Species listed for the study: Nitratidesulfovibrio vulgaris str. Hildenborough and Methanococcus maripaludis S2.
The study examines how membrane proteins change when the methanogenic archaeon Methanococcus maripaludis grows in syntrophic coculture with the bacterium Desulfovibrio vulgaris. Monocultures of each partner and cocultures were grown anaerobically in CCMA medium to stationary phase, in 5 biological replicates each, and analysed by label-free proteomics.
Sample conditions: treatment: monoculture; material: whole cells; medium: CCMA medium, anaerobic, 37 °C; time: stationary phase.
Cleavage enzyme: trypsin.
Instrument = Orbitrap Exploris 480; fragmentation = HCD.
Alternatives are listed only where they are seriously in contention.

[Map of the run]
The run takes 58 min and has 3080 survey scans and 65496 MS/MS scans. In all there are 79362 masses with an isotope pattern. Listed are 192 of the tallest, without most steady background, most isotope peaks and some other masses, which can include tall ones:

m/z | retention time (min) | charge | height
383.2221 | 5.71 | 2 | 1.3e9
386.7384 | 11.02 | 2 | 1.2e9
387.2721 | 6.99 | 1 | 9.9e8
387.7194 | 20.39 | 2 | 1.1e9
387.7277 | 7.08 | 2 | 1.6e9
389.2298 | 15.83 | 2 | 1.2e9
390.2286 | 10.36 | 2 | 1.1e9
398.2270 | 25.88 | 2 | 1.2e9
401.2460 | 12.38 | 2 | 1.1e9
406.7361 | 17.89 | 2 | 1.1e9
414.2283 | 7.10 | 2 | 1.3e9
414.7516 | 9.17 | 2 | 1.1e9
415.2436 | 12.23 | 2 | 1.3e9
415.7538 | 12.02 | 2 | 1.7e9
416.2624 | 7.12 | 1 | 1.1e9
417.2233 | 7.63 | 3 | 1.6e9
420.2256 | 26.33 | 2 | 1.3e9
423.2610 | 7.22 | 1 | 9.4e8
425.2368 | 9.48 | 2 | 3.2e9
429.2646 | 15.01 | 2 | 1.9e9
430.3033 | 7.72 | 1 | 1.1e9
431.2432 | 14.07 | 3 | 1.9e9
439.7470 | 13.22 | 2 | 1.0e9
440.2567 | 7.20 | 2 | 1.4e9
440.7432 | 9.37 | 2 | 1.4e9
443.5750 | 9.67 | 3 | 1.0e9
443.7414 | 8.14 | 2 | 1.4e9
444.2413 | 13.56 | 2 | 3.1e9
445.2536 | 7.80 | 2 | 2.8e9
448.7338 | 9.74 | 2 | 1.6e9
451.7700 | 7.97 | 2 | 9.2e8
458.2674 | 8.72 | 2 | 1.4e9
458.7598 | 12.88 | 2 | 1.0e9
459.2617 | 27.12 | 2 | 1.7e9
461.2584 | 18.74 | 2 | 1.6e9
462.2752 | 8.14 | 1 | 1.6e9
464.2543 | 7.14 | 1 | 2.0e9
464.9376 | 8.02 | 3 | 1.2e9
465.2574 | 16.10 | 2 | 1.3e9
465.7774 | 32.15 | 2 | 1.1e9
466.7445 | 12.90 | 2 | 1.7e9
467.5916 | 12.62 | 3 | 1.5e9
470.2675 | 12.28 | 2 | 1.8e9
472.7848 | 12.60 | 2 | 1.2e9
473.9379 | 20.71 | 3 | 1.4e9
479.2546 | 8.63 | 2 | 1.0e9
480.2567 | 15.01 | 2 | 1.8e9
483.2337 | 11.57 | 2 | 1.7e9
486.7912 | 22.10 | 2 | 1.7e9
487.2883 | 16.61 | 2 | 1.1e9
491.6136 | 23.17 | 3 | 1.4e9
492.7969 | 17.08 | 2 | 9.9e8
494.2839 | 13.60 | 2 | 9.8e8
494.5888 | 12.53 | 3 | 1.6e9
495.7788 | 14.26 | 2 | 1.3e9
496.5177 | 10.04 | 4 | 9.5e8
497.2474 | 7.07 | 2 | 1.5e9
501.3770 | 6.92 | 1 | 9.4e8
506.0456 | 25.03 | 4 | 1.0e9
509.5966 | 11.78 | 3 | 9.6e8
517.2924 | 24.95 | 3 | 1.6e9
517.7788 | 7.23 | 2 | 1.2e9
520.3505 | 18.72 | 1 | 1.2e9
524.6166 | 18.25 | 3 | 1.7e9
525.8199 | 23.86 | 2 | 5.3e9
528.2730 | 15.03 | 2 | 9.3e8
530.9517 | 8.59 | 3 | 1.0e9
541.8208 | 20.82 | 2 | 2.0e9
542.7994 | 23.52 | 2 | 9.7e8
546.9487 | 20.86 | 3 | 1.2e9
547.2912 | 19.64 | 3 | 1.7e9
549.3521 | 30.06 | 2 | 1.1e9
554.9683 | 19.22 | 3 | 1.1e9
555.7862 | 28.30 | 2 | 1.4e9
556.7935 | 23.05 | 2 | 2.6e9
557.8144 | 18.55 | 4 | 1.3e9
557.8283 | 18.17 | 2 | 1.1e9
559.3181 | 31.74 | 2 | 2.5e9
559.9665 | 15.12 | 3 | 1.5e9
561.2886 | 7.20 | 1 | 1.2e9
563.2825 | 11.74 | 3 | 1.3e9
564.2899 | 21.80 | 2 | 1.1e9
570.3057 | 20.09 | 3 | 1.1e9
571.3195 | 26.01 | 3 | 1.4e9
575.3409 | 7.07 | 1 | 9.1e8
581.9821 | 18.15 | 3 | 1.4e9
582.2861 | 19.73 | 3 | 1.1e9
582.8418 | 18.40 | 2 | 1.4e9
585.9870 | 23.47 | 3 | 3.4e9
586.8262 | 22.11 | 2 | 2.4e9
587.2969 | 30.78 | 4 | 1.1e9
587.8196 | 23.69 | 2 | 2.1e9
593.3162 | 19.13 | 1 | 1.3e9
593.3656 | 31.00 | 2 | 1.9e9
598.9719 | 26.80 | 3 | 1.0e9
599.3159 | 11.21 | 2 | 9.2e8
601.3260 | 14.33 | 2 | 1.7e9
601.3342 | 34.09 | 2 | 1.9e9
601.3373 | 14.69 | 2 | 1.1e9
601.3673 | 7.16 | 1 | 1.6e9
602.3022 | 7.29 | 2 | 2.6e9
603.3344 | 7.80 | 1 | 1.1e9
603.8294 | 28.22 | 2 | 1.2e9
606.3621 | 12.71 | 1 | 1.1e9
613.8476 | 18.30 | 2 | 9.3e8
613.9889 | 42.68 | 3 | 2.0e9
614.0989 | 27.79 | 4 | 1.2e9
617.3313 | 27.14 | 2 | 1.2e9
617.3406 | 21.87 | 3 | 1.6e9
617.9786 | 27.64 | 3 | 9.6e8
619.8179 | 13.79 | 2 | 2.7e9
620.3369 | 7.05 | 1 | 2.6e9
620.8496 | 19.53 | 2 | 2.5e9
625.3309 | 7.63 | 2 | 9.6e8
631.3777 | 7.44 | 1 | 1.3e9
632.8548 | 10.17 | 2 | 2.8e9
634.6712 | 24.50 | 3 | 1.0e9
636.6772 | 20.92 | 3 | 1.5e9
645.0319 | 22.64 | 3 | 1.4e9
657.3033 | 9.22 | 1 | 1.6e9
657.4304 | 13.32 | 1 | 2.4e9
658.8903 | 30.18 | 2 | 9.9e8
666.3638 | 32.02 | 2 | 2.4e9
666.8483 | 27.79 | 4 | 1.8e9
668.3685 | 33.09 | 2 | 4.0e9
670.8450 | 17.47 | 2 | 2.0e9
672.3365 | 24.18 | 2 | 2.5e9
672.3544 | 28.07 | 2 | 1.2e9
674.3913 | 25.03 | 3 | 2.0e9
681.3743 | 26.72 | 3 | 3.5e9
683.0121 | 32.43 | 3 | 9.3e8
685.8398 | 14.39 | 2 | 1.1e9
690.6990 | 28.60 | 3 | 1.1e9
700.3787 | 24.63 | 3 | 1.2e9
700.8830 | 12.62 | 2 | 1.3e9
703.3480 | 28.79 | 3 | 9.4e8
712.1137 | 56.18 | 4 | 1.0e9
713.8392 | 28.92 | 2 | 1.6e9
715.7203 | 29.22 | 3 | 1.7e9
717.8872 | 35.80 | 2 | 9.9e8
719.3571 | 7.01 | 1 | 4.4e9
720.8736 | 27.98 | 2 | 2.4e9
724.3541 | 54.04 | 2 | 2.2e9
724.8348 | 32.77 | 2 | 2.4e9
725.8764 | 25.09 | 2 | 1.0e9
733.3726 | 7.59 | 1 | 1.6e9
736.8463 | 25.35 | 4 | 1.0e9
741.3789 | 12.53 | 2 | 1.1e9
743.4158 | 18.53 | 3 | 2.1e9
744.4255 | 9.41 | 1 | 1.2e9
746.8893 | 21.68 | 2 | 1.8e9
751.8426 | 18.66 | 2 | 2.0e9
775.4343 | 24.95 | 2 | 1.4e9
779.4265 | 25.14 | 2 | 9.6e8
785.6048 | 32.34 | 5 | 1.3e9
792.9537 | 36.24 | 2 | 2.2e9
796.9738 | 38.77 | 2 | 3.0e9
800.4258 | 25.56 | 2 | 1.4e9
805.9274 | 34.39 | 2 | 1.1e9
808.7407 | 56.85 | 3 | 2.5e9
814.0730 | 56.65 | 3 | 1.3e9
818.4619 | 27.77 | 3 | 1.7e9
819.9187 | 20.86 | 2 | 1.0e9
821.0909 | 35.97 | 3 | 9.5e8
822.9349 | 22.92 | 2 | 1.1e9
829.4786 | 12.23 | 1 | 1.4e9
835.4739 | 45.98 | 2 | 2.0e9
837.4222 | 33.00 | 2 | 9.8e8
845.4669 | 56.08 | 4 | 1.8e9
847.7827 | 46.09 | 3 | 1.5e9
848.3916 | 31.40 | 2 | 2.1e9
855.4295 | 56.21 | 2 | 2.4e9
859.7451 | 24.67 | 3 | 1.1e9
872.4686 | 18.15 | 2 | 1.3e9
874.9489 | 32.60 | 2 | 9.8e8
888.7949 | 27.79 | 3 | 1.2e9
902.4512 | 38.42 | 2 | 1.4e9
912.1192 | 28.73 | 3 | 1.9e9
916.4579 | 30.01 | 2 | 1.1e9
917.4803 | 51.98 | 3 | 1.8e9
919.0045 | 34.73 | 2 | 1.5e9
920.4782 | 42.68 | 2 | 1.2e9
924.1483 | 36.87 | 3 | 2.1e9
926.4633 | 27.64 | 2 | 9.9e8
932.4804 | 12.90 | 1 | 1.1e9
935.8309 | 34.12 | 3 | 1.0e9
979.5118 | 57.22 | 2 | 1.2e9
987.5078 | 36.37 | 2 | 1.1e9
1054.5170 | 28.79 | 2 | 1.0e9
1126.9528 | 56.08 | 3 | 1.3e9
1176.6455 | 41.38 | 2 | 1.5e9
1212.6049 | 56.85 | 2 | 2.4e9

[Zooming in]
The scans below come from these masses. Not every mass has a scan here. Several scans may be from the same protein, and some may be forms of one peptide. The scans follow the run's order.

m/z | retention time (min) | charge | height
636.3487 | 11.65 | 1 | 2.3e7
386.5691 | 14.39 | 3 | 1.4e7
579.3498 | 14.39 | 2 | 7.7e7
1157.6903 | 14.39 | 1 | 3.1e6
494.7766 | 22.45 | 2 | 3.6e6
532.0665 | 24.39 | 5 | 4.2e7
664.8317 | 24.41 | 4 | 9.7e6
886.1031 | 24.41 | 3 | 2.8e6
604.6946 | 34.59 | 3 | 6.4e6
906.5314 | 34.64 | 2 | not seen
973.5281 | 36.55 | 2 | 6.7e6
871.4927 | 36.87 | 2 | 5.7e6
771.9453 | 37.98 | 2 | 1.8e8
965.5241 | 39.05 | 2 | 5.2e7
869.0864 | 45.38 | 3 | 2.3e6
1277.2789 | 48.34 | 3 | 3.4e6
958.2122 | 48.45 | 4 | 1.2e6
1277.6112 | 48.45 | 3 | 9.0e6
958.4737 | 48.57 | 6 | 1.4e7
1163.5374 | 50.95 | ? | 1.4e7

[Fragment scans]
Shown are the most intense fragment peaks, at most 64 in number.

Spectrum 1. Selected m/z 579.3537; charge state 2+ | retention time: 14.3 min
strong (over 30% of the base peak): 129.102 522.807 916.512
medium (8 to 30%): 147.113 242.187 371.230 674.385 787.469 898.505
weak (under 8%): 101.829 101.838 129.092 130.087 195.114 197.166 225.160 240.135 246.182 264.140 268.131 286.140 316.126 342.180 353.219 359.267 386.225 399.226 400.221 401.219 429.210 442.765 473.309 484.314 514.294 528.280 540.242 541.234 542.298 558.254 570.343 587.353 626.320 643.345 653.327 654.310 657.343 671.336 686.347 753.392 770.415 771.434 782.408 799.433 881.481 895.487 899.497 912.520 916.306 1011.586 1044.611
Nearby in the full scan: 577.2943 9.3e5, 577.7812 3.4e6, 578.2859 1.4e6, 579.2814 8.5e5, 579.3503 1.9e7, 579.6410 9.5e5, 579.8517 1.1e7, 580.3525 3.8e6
Candidate sequences:
1. LKELSNNIVK - firm
Interpreted peaks: 129.102 y1-H2O; 130.087 y1-NH3; 147.113 y1; 225.160 b2-NH3; 242.187 b2; 246.182 y2; 316.126 internal SNN; 342.180 internal NNI; 353.219 b3-H2O; 359.267 y3; 371.230 b3; 400.221 b7++; 429.210 internal LSNN; 473.309 y4; 484.314 b4; 514.294 y9-NH3++; 522.807 y9++; 570.343 prec-H2O++; 587.353 y5; 674.385 y6; 771.434 a7; 782.408 b7-NH3; 787.469 y7; 799.433 b7; 895.487 b8-NH3; 898.505 y8-H2O; 912.520 b8; 916.512 y8; 1011.586 b9; 1044.611 y9

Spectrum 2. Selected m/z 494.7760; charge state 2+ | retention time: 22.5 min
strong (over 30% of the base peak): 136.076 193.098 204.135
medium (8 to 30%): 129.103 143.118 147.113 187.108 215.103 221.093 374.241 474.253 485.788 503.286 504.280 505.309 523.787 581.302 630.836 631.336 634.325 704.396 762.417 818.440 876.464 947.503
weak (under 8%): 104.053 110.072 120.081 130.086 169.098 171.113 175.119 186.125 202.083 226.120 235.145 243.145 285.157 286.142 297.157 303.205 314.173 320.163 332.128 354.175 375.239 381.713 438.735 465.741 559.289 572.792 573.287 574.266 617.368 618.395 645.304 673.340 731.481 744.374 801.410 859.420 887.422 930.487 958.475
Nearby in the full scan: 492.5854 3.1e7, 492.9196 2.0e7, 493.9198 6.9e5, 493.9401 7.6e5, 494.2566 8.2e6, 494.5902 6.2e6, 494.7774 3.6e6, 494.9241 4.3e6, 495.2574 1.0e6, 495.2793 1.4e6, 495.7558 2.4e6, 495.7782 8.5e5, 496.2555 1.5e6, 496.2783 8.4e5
Candidate sequences:
1. GINSIESLR - firm
Interpreted peaks: 143.118 a2; 171.113 b2; 175.119 y1; 285.157 b3; 354.175 b4-H2O; 375.239 y3; 504.280 y4; 617.368 y5; 704.396 y6; 801.410 y7-NH3; 818.440 y7

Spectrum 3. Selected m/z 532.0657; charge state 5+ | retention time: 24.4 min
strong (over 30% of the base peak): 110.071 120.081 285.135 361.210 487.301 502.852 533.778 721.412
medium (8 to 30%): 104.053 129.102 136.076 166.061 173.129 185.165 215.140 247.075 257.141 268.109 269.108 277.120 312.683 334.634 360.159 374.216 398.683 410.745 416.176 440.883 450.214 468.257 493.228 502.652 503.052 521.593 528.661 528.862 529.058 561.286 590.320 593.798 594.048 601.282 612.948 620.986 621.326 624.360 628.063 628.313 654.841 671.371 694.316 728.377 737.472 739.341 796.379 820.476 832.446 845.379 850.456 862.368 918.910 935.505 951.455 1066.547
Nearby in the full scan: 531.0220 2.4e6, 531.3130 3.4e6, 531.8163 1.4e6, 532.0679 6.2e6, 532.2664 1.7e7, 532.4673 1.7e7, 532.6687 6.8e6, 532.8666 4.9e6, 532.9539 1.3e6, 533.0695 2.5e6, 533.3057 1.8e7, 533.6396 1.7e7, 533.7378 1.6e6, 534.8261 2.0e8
Candidate sequences:
1. FHMHDKYNKFEIMDVPHLQAR - firm
Interpreted peaks: 104.053 imm(M); 110.071 imm(H); 120.081 imm(F); 136.076 imm(Y); 247.075 internal MD; 257.141 a2; 269.108 internal HM; 277.120 b4++; 285.135 b2; 312.683 y5++; 334.634 b5++; 360.159 internal IMD; 361.210 y6++; 374.216 y3; 398.683 b6++; 410.745 y7++; 416.176 b3; 450.214 b10+++; 468.257 y8++; 487.301 y4; 493.228 b11+++; 502.652 y20^5; 502.852 y20^5 13C; 503.052 y20^5 13C2; 528.661 prec-NH3^5; 528.862 prec-NH3^5 13C; 529.058 prec-NH3^5 13C2; 533.778 y9++; 590.320 y10++; 601.282 b9++; 612.948 b14+++; 620.986 y15+++; 621.326 y15+++ 13C; 624.360 y5; 654.841 y11++; 721.412 y6; 728.377 y12++; 739.341 b11++; 820.476 y7; 918.910 b14++; 935.505 y8; 1066.547 y9

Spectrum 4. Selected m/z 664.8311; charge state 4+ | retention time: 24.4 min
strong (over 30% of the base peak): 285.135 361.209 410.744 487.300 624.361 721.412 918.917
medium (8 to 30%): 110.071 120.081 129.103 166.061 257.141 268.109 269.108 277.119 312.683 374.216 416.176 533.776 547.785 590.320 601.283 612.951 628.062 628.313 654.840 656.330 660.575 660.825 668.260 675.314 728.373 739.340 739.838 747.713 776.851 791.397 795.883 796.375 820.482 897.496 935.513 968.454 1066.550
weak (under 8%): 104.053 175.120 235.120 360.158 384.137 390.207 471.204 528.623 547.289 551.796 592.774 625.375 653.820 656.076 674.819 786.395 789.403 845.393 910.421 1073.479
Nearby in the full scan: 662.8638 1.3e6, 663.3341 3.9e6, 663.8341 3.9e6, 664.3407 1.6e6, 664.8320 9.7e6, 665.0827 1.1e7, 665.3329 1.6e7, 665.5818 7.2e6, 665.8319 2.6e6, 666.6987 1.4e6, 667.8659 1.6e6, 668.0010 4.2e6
The same neutral mass as scan 3, at another charge and at about the same time. Shared peaks include that scan's y7, y7++, y8, y9, y9++, y10++, y11++ and y12++.
Candidate sequences:
1. FHMHDKYNKFEIMDVPHLQAR - firm
Interpreted peaks: 104.053 imm(M); 110.071 imm(H); 120.081 imm(F); 175.120 y1; 235.120 internal PH; 257.141 a2; 269.108 internal HM; 277.119 b4++; 285.135 b2; 312.683 y5++; 360.158 internal IMD; 361.209 y6++; 374.216 y3; 384.137 internal MHD; 410.744 y7++; 416.176 b3; 471.204 b7-H2O++; 487.300 y4; 528.623 y13+++; 533.776 y9++; 590.320 y10++; 592.774 b9-NH3++; 601.283 b9++; 612.951 b14+++; 624.361 y5; 628.062 y20++++; 628.313 y20++++ 13C; 654.840 y11++; 660.575 prec-NH3++++; 660.825 prec-NH3++++ 13C; 668.260 b5; 674.819 b10++; 721.412 y6; 728.373 y12++; 739.340 b11++; 739.838 b11++ 13C; 747.713 y18+++; 791.397 y19+++; 795.883 b12++; 820.482 y7; 918.917 b14++; 935.513 y8; 968.454 b15++; 1066.550 y9

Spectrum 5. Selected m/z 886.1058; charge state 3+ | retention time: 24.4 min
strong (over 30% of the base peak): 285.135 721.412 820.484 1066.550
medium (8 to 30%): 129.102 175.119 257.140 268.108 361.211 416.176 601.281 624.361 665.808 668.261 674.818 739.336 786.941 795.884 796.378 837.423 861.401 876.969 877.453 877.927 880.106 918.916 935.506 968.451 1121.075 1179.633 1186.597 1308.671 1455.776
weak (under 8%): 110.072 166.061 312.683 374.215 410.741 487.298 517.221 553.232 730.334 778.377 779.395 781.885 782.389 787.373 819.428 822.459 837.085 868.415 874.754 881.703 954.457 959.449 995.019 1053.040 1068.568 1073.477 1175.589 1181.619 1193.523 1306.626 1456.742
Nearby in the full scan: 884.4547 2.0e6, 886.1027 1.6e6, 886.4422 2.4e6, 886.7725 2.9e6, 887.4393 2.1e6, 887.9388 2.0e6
Same neutral mass as scan 4, in a different charge state and at about the same time. The peaks in common include that scan's y5, y5++, y6, y6++, y7, y7++, y8 and y9.
Candidate sequences:
1. FHMHDKYNKFEIMDVPHLQAR - firm
Interpreted peaks: 110.072 imm(H); 175.119 y1; 257.140 a2; 285.135 b2; 312.683 y5++; 361.211 y6++; 374.215 y3; 410.741 y7++; 416.176 b3; 487.298 y4; 553.232 b4; 601.281 b9++; 624.361 y5; 665.808 b10-H2O++; 668.261 b5; 674.818 b10++; 721.412 y6; 730.334 b11-H2O++; 739.336 b11++; 787.373 b12-NH3++; 795.884 b12++; 820.484 y7; 837.085 y20+++; 837.423 y20+++ 13C; 861.401 b13++; 880.106 prec-H2O+++; 918.916 b14++; 935.506 y8; 959.449 b15-H2O++; 968.451 b15++; 995.019 y16++; 1066.550 y9; 1073.477 b8; 1121.075 y18++; 1179.633 y10; 1186.597 y19++; 1308.671 y11

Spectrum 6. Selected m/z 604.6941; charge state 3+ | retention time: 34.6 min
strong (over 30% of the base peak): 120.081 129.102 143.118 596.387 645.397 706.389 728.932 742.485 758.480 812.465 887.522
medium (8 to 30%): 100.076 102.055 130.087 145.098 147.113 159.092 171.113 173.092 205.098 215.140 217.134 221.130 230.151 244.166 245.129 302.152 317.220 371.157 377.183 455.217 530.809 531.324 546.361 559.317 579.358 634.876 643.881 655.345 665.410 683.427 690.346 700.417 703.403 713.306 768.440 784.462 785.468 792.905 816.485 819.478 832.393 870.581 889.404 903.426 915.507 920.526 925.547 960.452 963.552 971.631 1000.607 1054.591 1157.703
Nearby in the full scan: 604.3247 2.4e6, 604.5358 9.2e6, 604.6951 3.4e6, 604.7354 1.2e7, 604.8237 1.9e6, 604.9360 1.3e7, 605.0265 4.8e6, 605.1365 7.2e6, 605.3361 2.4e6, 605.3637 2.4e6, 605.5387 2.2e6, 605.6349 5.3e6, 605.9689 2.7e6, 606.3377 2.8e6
Candidate sequences:
1. LRGVGLSEIELNTLGIK - firm
Interpreted peaks: 102.055 imm(E); 129.102 y1-H2O; 130.087 y1-NH3; 147.113 y1; 317.220 y3; 579.358 b6-NH3; 596.387 b6; 645.397 y6; 665.410 b7-H2O; 683.427 b7; 758.480 y7; 812.465 b8; 887.522 y8; 925.547 b9; 1000.607 y9; 1054.591 b10
Another precursor seems to contribute: ATFGIGPGDKATFDALGIEWTKPVGTIKK, 5+, precursor 604.53. Ions: 173.092 b2; 377.183 b4; 546.361 y5; 742.485 y7; 870.581 y8; 971.631 y9; 1157.703 y10

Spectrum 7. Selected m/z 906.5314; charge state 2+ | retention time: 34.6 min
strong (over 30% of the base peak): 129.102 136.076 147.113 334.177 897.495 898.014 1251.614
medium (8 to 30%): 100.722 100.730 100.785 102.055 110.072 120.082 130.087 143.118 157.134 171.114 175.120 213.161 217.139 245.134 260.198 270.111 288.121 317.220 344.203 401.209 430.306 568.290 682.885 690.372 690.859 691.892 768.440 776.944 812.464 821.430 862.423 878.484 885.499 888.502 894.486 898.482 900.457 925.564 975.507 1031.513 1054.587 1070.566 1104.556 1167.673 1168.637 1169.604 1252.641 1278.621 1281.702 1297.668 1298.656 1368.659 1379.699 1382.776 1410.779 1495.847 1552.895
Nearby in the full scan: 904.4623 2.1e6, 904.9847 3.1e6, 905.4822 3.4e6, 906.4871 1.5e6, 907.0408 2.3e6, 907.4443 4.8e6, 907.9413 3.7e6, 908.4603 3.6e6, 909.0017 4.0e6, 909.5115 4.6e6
Same neutral mass as scan 6, in a different charge state and at about the same time. Shared peaks include scan 6's b8, b9, b10, y1 and y3.
Candidate sequences:
1. LRGVGLSEIELNTLGIK - good
Interpreted peaks: 102.055 imm(E); 129.102 y1-H2O; 130.087 y1-NH3; 147.113 y1; 260.198 y2; 317.220 y3; 430.306 y4; 682.885 b13-H2O++; 691.892 b13++; 768.440 b15-NH3++; 776.944 b15++; 812.464 b8; 898.014 prec-NH3++; 925.564 b9; 1054.587 b10; 1167.673 b11; 1281.702 b12; 1382.776 b13; 1495.847 b14; 1552.895 b15

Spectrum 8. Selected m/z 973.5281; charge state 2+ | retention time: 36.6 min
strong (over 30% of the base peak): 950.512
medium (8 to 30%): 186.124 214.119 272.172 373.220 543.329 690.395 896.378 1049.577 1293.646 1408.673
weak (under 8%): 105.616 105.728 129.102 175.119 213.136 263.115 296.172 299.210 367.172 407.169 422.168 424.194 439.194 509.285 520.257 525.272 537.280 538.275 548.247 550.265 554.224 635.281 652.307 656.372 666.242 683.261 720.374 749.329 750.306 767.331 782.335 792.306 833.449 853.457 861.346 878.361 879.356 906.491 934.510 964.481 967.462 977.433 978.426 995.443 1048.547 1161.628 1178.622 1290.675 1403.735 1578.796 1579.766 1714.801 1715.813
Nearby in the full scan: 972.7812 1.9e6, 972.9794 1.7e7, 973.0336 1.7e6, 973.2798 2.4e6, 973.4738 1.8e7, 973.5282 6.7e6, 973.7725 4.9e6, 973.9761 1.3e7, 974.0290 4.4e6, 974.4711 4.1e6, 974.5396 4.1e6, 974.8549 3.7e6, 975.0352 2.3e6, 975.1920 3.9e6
Candidate sequences:
1. GVGLSEIELNTLGIKQAGM(+15.99) - good
Interpreted peaks: 129.102 a2; 186.124 a3; 214.119 b3; 422.168 y4; 525.272 b6-H2O; 550.265 y5; 656.372 b7; 720.374 y7; 833.449 y8; 934.510 y9; 1048.547 y10; 1161.628 y11; 1290.675 y12; 1403.735 y13

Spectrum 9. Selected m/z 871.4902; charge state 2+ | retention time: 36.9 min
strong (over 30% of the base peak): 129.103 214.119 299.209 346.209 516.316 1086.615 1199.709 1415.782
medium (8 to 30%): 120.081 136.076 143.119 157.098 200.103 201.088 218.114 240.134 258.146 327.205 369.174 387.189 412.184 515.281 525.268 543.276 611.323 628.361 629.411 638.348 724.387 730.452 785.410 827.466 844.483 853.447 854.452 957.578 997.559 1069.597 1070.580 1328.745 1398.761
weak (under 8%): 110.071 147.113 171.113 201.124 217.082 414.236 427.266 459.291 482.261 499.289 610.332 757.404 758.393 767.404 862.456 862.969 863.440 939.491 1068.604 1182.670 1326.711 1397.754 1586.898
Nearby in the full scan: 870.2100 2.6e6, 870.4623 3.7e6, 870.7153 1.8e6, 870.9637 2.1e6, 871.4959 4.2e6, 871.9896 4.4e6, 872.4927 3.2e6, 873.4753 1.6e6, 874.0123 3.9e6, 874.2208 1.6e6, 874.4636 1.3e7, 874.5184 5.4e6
Compared with scan 8, this peptide measures about 204.08 Da lighter. Shared peaks include that scan's b3. Shifted by that mass: scan 8's y9 to 730.452 (y7 here), y10 to 844.483 (y8 here), y12 to 1086.615 (y10 here).
Candidate sequences:
1. GVGLSEIELNTLGIKQA - firm
Interpreted peaks: 129.103 a2; 143.119 internal GL-CO; 157.098 b2; 171.113 internal GL; 200.103 y2-H2O; 201.088 y2-NH3; 201.124 internal LS; 214.119 b3; 217.082 internal SE; 218.114 y2; 240.134 internal GLS-H2O; 258.146 internal GLS; 299.209 a4; 327.205 b4; 346.209 y3; 387.189 internal GLSE; 414.236 b5; 427.266 internal GIKQ; 459.291 y4; 499.289 y5-NH3; 515.281 a6; 516.316 y5; 525.268 b6-H2O; 543.276 b6; 638.348 b7-H2O; 730.452 y7; 767.404 b8-H2O; 785.410 b8; 827.466 y8-NH3; 844.483 y8; 862.969 prec-NH3++; 957.578 y9; 1068.604 y10-H2O; 1069.597 y10-NH3; 1086.615 y10; 1182.670 y11-NH3; 1199.709 y11; 1328.745 y12; 1397.754 y13-H2O; 1398.761 y13-NH3; 1415.782 y13

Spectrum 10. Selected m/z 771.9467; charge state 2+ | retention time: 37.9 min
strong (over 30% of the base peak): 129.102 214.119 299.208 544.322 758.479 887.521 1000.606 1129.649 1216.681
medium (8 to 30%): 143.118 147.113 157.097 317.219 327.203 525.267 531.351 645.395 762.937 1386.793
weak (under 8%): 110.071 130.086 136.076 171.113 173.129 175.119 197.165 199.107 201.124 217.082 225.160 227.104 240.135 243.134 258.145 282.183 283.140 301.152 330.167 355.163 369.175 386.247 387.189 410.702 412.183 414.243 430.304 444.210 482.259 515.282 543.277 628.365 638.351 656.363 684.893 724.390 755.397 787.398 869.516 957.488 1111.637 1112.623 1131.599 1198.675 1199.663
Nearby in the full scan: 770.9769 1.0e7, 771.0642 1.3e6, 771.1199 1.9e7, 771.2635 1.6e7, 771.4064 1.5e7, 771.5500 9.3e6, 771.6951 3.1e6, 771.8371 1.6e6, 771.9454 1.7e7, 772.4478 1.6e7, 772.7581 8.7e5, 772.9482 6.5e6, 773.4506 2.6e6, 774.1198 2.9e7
Relative to scan 9, the neutral mass is about 199.09 Da lighter. Shared peaks include that scan's b2, b3, b4 and b6. Shifted by that mass: that scan's y8 to 645.395 (y6 here), y9 to 758.479 (y7 here), y10 to 887.521 (y8 here), y11 to 1000.606 (y9 here), y12 to 1129.649 (y10 here).
Candidate sequences:
1. GVGLSEIELNTLGIK - firm
Interpreted peaks: 129.102 a2; 130.086 y1-NH3; 143.118 internal GL-CO; 147.113 y1; 157.097 b2; 171.113 internal GL; 173.129 internal LS-CO; 201.124 internal LS; 214.119 b3; 217.082 internal SE; 240.135 internal GLS-H2O; 243.134 internal EI; 258.145 internal GLS; 299.208 y3-H2O; 317.219 y3; 327.203 b4; 330.167 internal LSE; 387.189 internal GLSE; 430.304 y4; 515.282 a6; 525.267 b6-H2O; 531.351 y5; 543.277 b6; 628.365 y6-NH3; 638.351 b7-H2O; 645.395 y6; 656.363 b7; 684.893 y13-H2O++; 758.479 y7; 762.937 prec-H2O++; 869.516 y8-H2O; 887.521 y8; 1000.606 y9; 1111.637 y10-H2O; 1112.623 y10-NH3; 1129.649 y10; 1198.675 y11-H2O; 1199.663 y11-NH3; 1216.681 y11; 1386.793 y13

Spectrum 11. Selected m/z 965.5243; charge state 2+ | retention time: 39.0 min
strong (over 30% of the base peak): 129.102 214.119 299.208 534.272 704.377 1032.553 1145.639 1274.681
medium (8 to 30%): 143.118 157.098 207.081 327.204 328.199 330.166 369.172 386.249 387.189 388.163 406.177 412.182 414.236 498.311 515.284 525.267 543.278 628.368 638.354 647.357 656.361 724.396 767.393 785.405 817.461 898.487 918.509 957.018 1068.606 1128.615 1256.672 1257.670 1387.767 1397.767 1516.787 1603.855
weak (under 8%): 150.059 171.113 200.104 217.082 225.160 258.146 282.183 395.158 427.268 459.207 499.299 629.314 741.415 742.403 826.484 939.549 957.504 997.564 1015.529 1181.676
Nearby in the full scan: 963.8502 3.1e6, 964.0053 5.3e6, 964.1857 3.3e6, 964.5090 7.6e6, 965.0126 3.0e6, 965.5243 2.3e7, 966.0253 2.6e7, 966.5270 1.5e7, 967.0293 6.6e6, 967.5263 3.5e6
Compared with scan 8, the neutral mass is about 16.01 Da lighter. Recurring here: scan 8's b3 and b7. Moved by the same mass: scan 8's y7 to 704.377, y9 to 918.509, y10 to 1032.553, y11 to 1145.639, y12 to 1274.681.
Candidate sequences:
1. GVGLSEIELNTLGIKQAGM - firm
Interpreted peaks: 129.102 a2; 143.118 internal GL-CO; 150.059 y1; 157.098 b2; 171.113 internal GL; 200.104 internal QA; 207.081 y2; 214.119 b3; 217.082 internal SE; 258.146 internal GLS; 299.208 a4; 327.204 b4; 328.199 internal KQA; 330.166 internal LSE; 387.189 internal GLSE; 388.163 y4-H2O; 406.177 y4; 414.236 b5; 427.268 internal GIKQ; 459.207 internal SEIE; 515.284 a6; 525.267 b6-H2O; 534.272 y5; 543.278 b6; 628.368 a7; 638.354 b7-H2O; 647.357 y6; 656.361 b7; 704.377 y7; 767.393 b8-H2O; 785.405 b8; 817.461 y8; 898.487 b9; 918.509 y9; 1015.529 y10-NH3; 1032.553 y10; 1128.615 y11-NH3; 1145.639 y11; 1256.672 y12-H2O; 1257.670 y12-H2O 13C; 1274.681 y12; 1387.767 y13

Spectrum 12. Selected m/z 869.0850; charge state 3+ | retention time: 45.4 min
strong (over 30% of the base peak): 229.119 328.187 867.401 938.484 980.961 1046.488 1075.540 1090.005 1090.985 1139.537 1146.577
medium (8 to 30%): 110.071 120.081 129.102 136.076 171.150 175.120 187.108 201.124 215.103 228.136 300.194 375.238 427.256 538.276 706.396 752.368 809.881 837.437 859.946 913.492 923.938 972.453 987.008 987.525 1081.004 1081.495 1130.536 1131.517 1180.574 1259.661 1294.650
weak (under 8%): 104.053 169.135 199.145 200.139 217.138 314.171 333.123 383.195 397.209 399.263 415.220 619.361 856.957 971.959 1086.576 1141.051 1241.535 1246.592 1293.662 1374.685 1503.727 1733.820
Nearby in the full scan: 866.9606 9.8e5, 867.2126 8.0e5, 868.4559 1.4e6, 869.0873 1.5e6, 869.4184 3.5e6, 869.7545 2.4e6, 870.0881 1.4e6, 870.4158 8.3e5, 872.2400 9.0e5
Candidate sequences:
1. IDVVSMNLDDEDIAHTMSMISLR - firm
Interpreted peaks: 104.053 imm(M); 110.071 imm(H); 171.150 internal VV-CO; 175.120 y1; 187.108 internal VS; 199.145 internal VV; 200.139 internal NL-CO; 201.124 a2; 215.103 internal DV; 228.136 internal NL; 229.119 b2; 300.194 a3; 314.171 internal DVV; 328.187 b3; 333.123 internal SMN; 375.238 y3; 399.263 a4; 427.256 b4; 538.276 y9++; 619.361 y5; 706.396 y6; 752.368 y13++; 809.881 y14++; 837.437 y7; 867.401 y15++; 923.938 y16++; 938.484 y8; 971.959 y17-H2O++; 972.453 y17-NH3++; 980.961 y17++; 1046.488 y18++; 1075.540 y9; 1081.004 y19-H2O++; 1081.495 y19-NH3++; 1090.005 y19++; 1130.536 y20-H2O++; 1139.537 y20++; 1146.577 y10; 1246.592 y22++; 1259.661 y11; 1374.685 y12; 1503.727 y13

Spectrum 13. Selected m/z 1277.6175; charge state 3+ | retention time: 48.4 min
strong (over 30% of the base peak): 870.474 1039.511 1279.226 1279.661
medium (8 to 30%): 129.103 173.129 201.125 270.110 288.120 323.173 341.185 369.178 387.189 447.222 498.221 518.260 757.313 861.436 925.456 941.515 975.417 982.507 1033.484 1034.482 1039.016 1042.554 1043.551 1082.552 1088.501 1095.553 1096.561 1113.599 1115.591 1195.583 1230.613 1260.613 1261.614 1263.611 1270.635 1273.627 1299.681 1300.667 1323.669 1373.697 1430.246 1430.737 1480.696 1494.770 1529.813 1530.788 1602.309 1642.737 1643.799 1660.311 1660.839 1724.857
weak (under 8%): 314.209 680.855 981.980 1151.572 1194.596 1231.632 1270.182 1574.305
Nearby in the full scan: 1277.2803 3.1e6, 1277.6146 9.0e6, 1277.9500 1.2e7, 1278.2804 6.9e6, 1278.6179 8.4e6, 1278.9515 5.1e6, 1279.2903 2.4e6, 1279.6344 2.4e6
Candidate sequences:
1. SLLEN(+0.98)PDKPVHEIMDELDIYSMNLDDEDLDLAK - speculative
2. IMSDMEQTLTGHSLFGMNYIRSQATRAVFHTMR picked at isotope +1 - speculative
3. SLLENPDKPVHEIMDELDIYSMNLDDEDLDLAK picked at isotope +1 - speculative
Interpreted peaks, assuming the first: 129.103 y1-H2O; 173.129 a2; 201.125 b2; 314.209 b3; 680.855 b12++; 1033.484 y9; 1034.482 y9 13C; 1039.016 b18++; 1095.553 b19++; 1231.632 b11; 1260.613 y11

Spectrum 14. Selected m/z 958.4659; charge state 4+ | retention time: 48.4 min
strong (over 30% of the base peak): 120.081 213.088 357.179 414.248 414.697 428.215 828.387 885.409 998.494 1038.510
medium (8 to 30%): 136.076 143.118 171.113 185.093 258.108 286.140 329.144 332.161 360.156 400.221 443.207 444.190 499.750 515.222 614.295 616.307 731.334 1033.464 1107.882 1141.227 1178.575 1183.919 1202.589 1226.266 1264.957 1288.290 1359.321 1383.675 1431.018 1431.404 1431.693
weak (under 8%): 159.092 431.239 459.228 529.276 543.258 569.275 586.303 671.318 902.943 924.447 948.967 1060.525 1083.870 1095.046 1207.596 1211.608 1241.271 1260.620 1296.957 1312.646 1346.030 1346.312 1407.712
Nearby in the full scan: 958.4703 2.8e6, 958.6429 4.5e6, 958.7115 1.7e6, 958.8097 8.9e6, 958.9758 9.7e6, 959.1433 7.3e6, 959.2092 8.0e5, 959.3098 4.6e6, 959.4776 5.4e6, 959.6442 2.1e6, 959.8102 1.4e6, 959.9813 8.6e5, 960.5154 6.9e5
Candidate sequences:
1. SLLENPDKPVHEIMDELDIYSMNLDDEDLDLAK picked at isotope +1 - tentative
Interpreted peaks: 136.076 imm(Y); 731.334 y13-NH3++; 924.447 b16++; 1033.464 y9; 1038.510 b18++; 1095.046 b19++; 1260.620 y11

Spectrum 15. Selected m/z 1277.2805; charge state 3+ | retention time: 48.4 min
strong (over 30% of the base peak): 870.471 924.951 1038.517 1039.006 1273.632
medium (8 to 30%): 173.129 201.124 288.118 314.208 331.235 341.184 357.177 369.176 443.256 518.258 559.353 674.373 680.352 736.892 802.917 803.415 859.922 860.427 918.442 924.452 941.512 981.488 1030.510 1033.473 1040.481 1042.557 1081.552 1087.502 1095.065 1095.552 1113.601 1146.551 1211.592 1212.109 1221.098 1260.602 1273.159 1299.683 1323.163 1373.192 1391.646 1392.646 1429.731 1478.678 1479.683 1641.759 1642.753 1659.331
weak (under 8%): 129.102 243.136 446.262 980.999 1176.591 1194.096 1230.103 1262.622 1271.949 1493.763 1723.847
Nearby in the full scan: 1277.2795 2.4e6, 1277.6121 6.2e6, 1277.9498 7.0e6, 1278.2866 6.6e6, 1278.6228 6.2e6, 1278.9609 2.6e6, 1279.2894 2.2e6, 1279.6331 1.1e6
Candidate sequences:
1. SLLENPDKPVHEIMDELDIYSMNLDDEDLDLAK - firm
Interpreted peaks: 129.102 y1-H2O; 173.129 a2; 201.124 b2; 314.208 b3; 331.235 y3; 341.184 internal PDK; 357.177 internal LEN; 443.256 b4; 446.262 y4; 559.353 y5; 674.373 y6; 680.352 b12++; 736.892 b13++; 803.415 y7; 859.922 b15++; 860.427 b15++ 13C; 918.442 y8; 924.452 b16++; 924.951 b16++ 13C; 980.999 b17++; 1033.473 y9; 1038.517 b18++; 1095.065 b19++; 1146.551 y10; 1176.591 b20++; 1211.592 b21-NH3++; 1260.602 y11; 1391.646 y12; 1392.646 y12 13C; 1478.678 y13; 1479.683 y13 13C; 1641.759 y14; 1642.753 y14 13C
Another precursor seems to contribute: EGTVEDGSAQITVSASAESDEIKDLWATAPAAIAGQDK, 3+, precursor 1277.95. Ions: 288.118 b3; 518.258 y5; 870.471 y9; 941.512 y10; 1042.557 y11; 1087.502 b11; 1113.601 y12; 1299.683 y13

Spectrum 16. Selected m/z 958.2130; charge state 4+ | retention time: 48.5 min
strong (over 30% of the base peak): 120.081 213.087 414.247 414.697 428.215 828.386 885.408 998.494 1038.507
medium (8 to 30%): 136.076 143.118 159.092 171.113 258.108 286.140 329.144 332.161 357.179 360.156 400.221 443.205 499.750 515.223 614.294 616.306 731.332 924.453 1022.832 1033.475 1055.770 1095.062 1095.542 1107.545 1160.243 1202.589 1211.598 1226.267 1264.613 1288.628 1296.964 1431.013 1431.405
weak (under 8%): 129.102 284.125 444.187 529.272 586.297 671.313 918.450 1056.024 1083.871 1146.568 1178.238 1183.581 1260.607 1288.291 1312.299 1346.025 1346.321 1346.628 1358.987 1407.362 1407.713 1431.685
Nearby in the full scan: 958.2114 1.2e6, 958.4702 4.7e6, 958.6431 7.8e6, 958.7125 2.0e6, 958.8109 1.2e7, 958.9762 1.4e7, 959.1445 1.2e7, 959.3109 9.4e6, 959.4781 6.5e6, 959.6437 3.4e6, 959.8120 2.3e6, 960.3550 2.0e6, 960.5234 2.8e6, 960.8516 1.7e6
Same neutral mass as scan 15, in a different charge state and at about the same time. Shared peaks include scan 15's b16++, b18++, b19++, y8, y9, y10 and y11.
Candidate sequences:
1. SLLENPDKPVHEIMDELDIYSMNLDDEDLDLAK - tentative
Interpreted peaks: 129.102 y1-H2O; 136.076 imm(Y); 731.332 y13-NH3++; 918.450 y8; 924.453 b16++; 1033.475 y9; 1038.507 b18++; 1095.062 b19++; 1146.568 y10; 1211.598 b21-NH3++; 1260.607 y11

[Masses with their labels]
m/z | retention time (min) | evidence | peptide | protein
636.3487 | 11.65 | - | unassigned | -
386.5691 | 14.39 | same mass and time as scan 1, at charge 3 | LKELSNNIVK | Uncharacterized protein (Q6M0G9)
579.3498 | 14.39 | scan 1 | LKELSNNIVK | Uncharacterized protein (Q6M0G9)
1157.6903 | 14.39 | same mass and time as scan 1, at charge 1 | LKELSNNIVK | Uncharacterized protein (Q6M0G9)
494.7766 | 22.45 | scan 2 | GINSIESLR | gltB
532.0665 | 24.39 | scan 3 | FHMHDKYNKFEIMDVPHLQAR | Uncharacterized protein (Q6M0G9)
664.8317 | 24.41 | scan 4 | FHMHDKYNKFEIMDVPHLQAR | Uncharacterized protein (Q6M0G9)
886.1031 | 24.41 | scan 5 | FHMHDKYNKFEIMDVPHLQAR | Uncharacterized protein (Q6M0G9)
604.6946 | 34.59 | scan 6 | LRGVGLSEIELNTLGIK | gltB
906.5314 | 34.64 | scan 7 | LRGVGLSEIELNTLGIK | gltB
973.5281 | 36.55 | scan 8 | GVGLSEIELNTLGIKQAGM(+15.99) | gltB
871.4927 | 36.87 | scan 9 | GVGLSEIELNTLGIKQA | gltB
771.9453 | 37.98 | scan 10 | GVGLSEIELNTLGIK | gltB
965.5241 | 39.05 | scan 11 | GVGLSEIELNTLGIKQAGM | gltB
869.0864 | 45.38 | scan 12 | IDVVSMNLDDEDIAHTMSMISLR | Uncharacterized protein (Q6M0G9)
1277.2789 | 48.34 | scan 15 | SLLENPDKPVHEIMDELDIYSMNLDDEDLDLAK | Uncharacterized protein (Q6M0G9)
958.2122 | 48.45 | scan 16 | SLLENPDKPVHEIMDELDIYSMNLDDEDLDLAK (uncertain) | Uncharacterized protein (Q6M0G9), if the peptide is right
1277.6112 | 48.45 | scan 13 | SLLEN(+0.98)PDKPVHEIMDELDIYSMNLDDEDLDLAK (only a guess) | Uncharacterized protein (Q6M0G9), if the peptide is right
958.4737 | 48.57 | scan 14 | SLLENPDKPVHEIMDELDIYSMNLDDEDLDLAK picked at isotope +1 (only a guess) | Uncharacterized protein (Q6M0G9), if the peptide is right
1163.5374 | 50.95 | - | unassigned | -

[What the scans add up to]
- Scans 1, 3, 4, 5, 12 and 15: 4 peptides of Uncharacterized protein (MMP0302, Q6M0G9). These scans cover residues 7-49 and 59-102 of its 119 residues. Scans 13, 14 and 16 may belong here too.
- Scans 2, 6, 7, 8, 9, 10 and 11: 5 peptides of Archaeal glutamate synthase [NADPH] (gltB, Q6M137). These scans cover residues 476-484 and 490-510 of its 510 residues.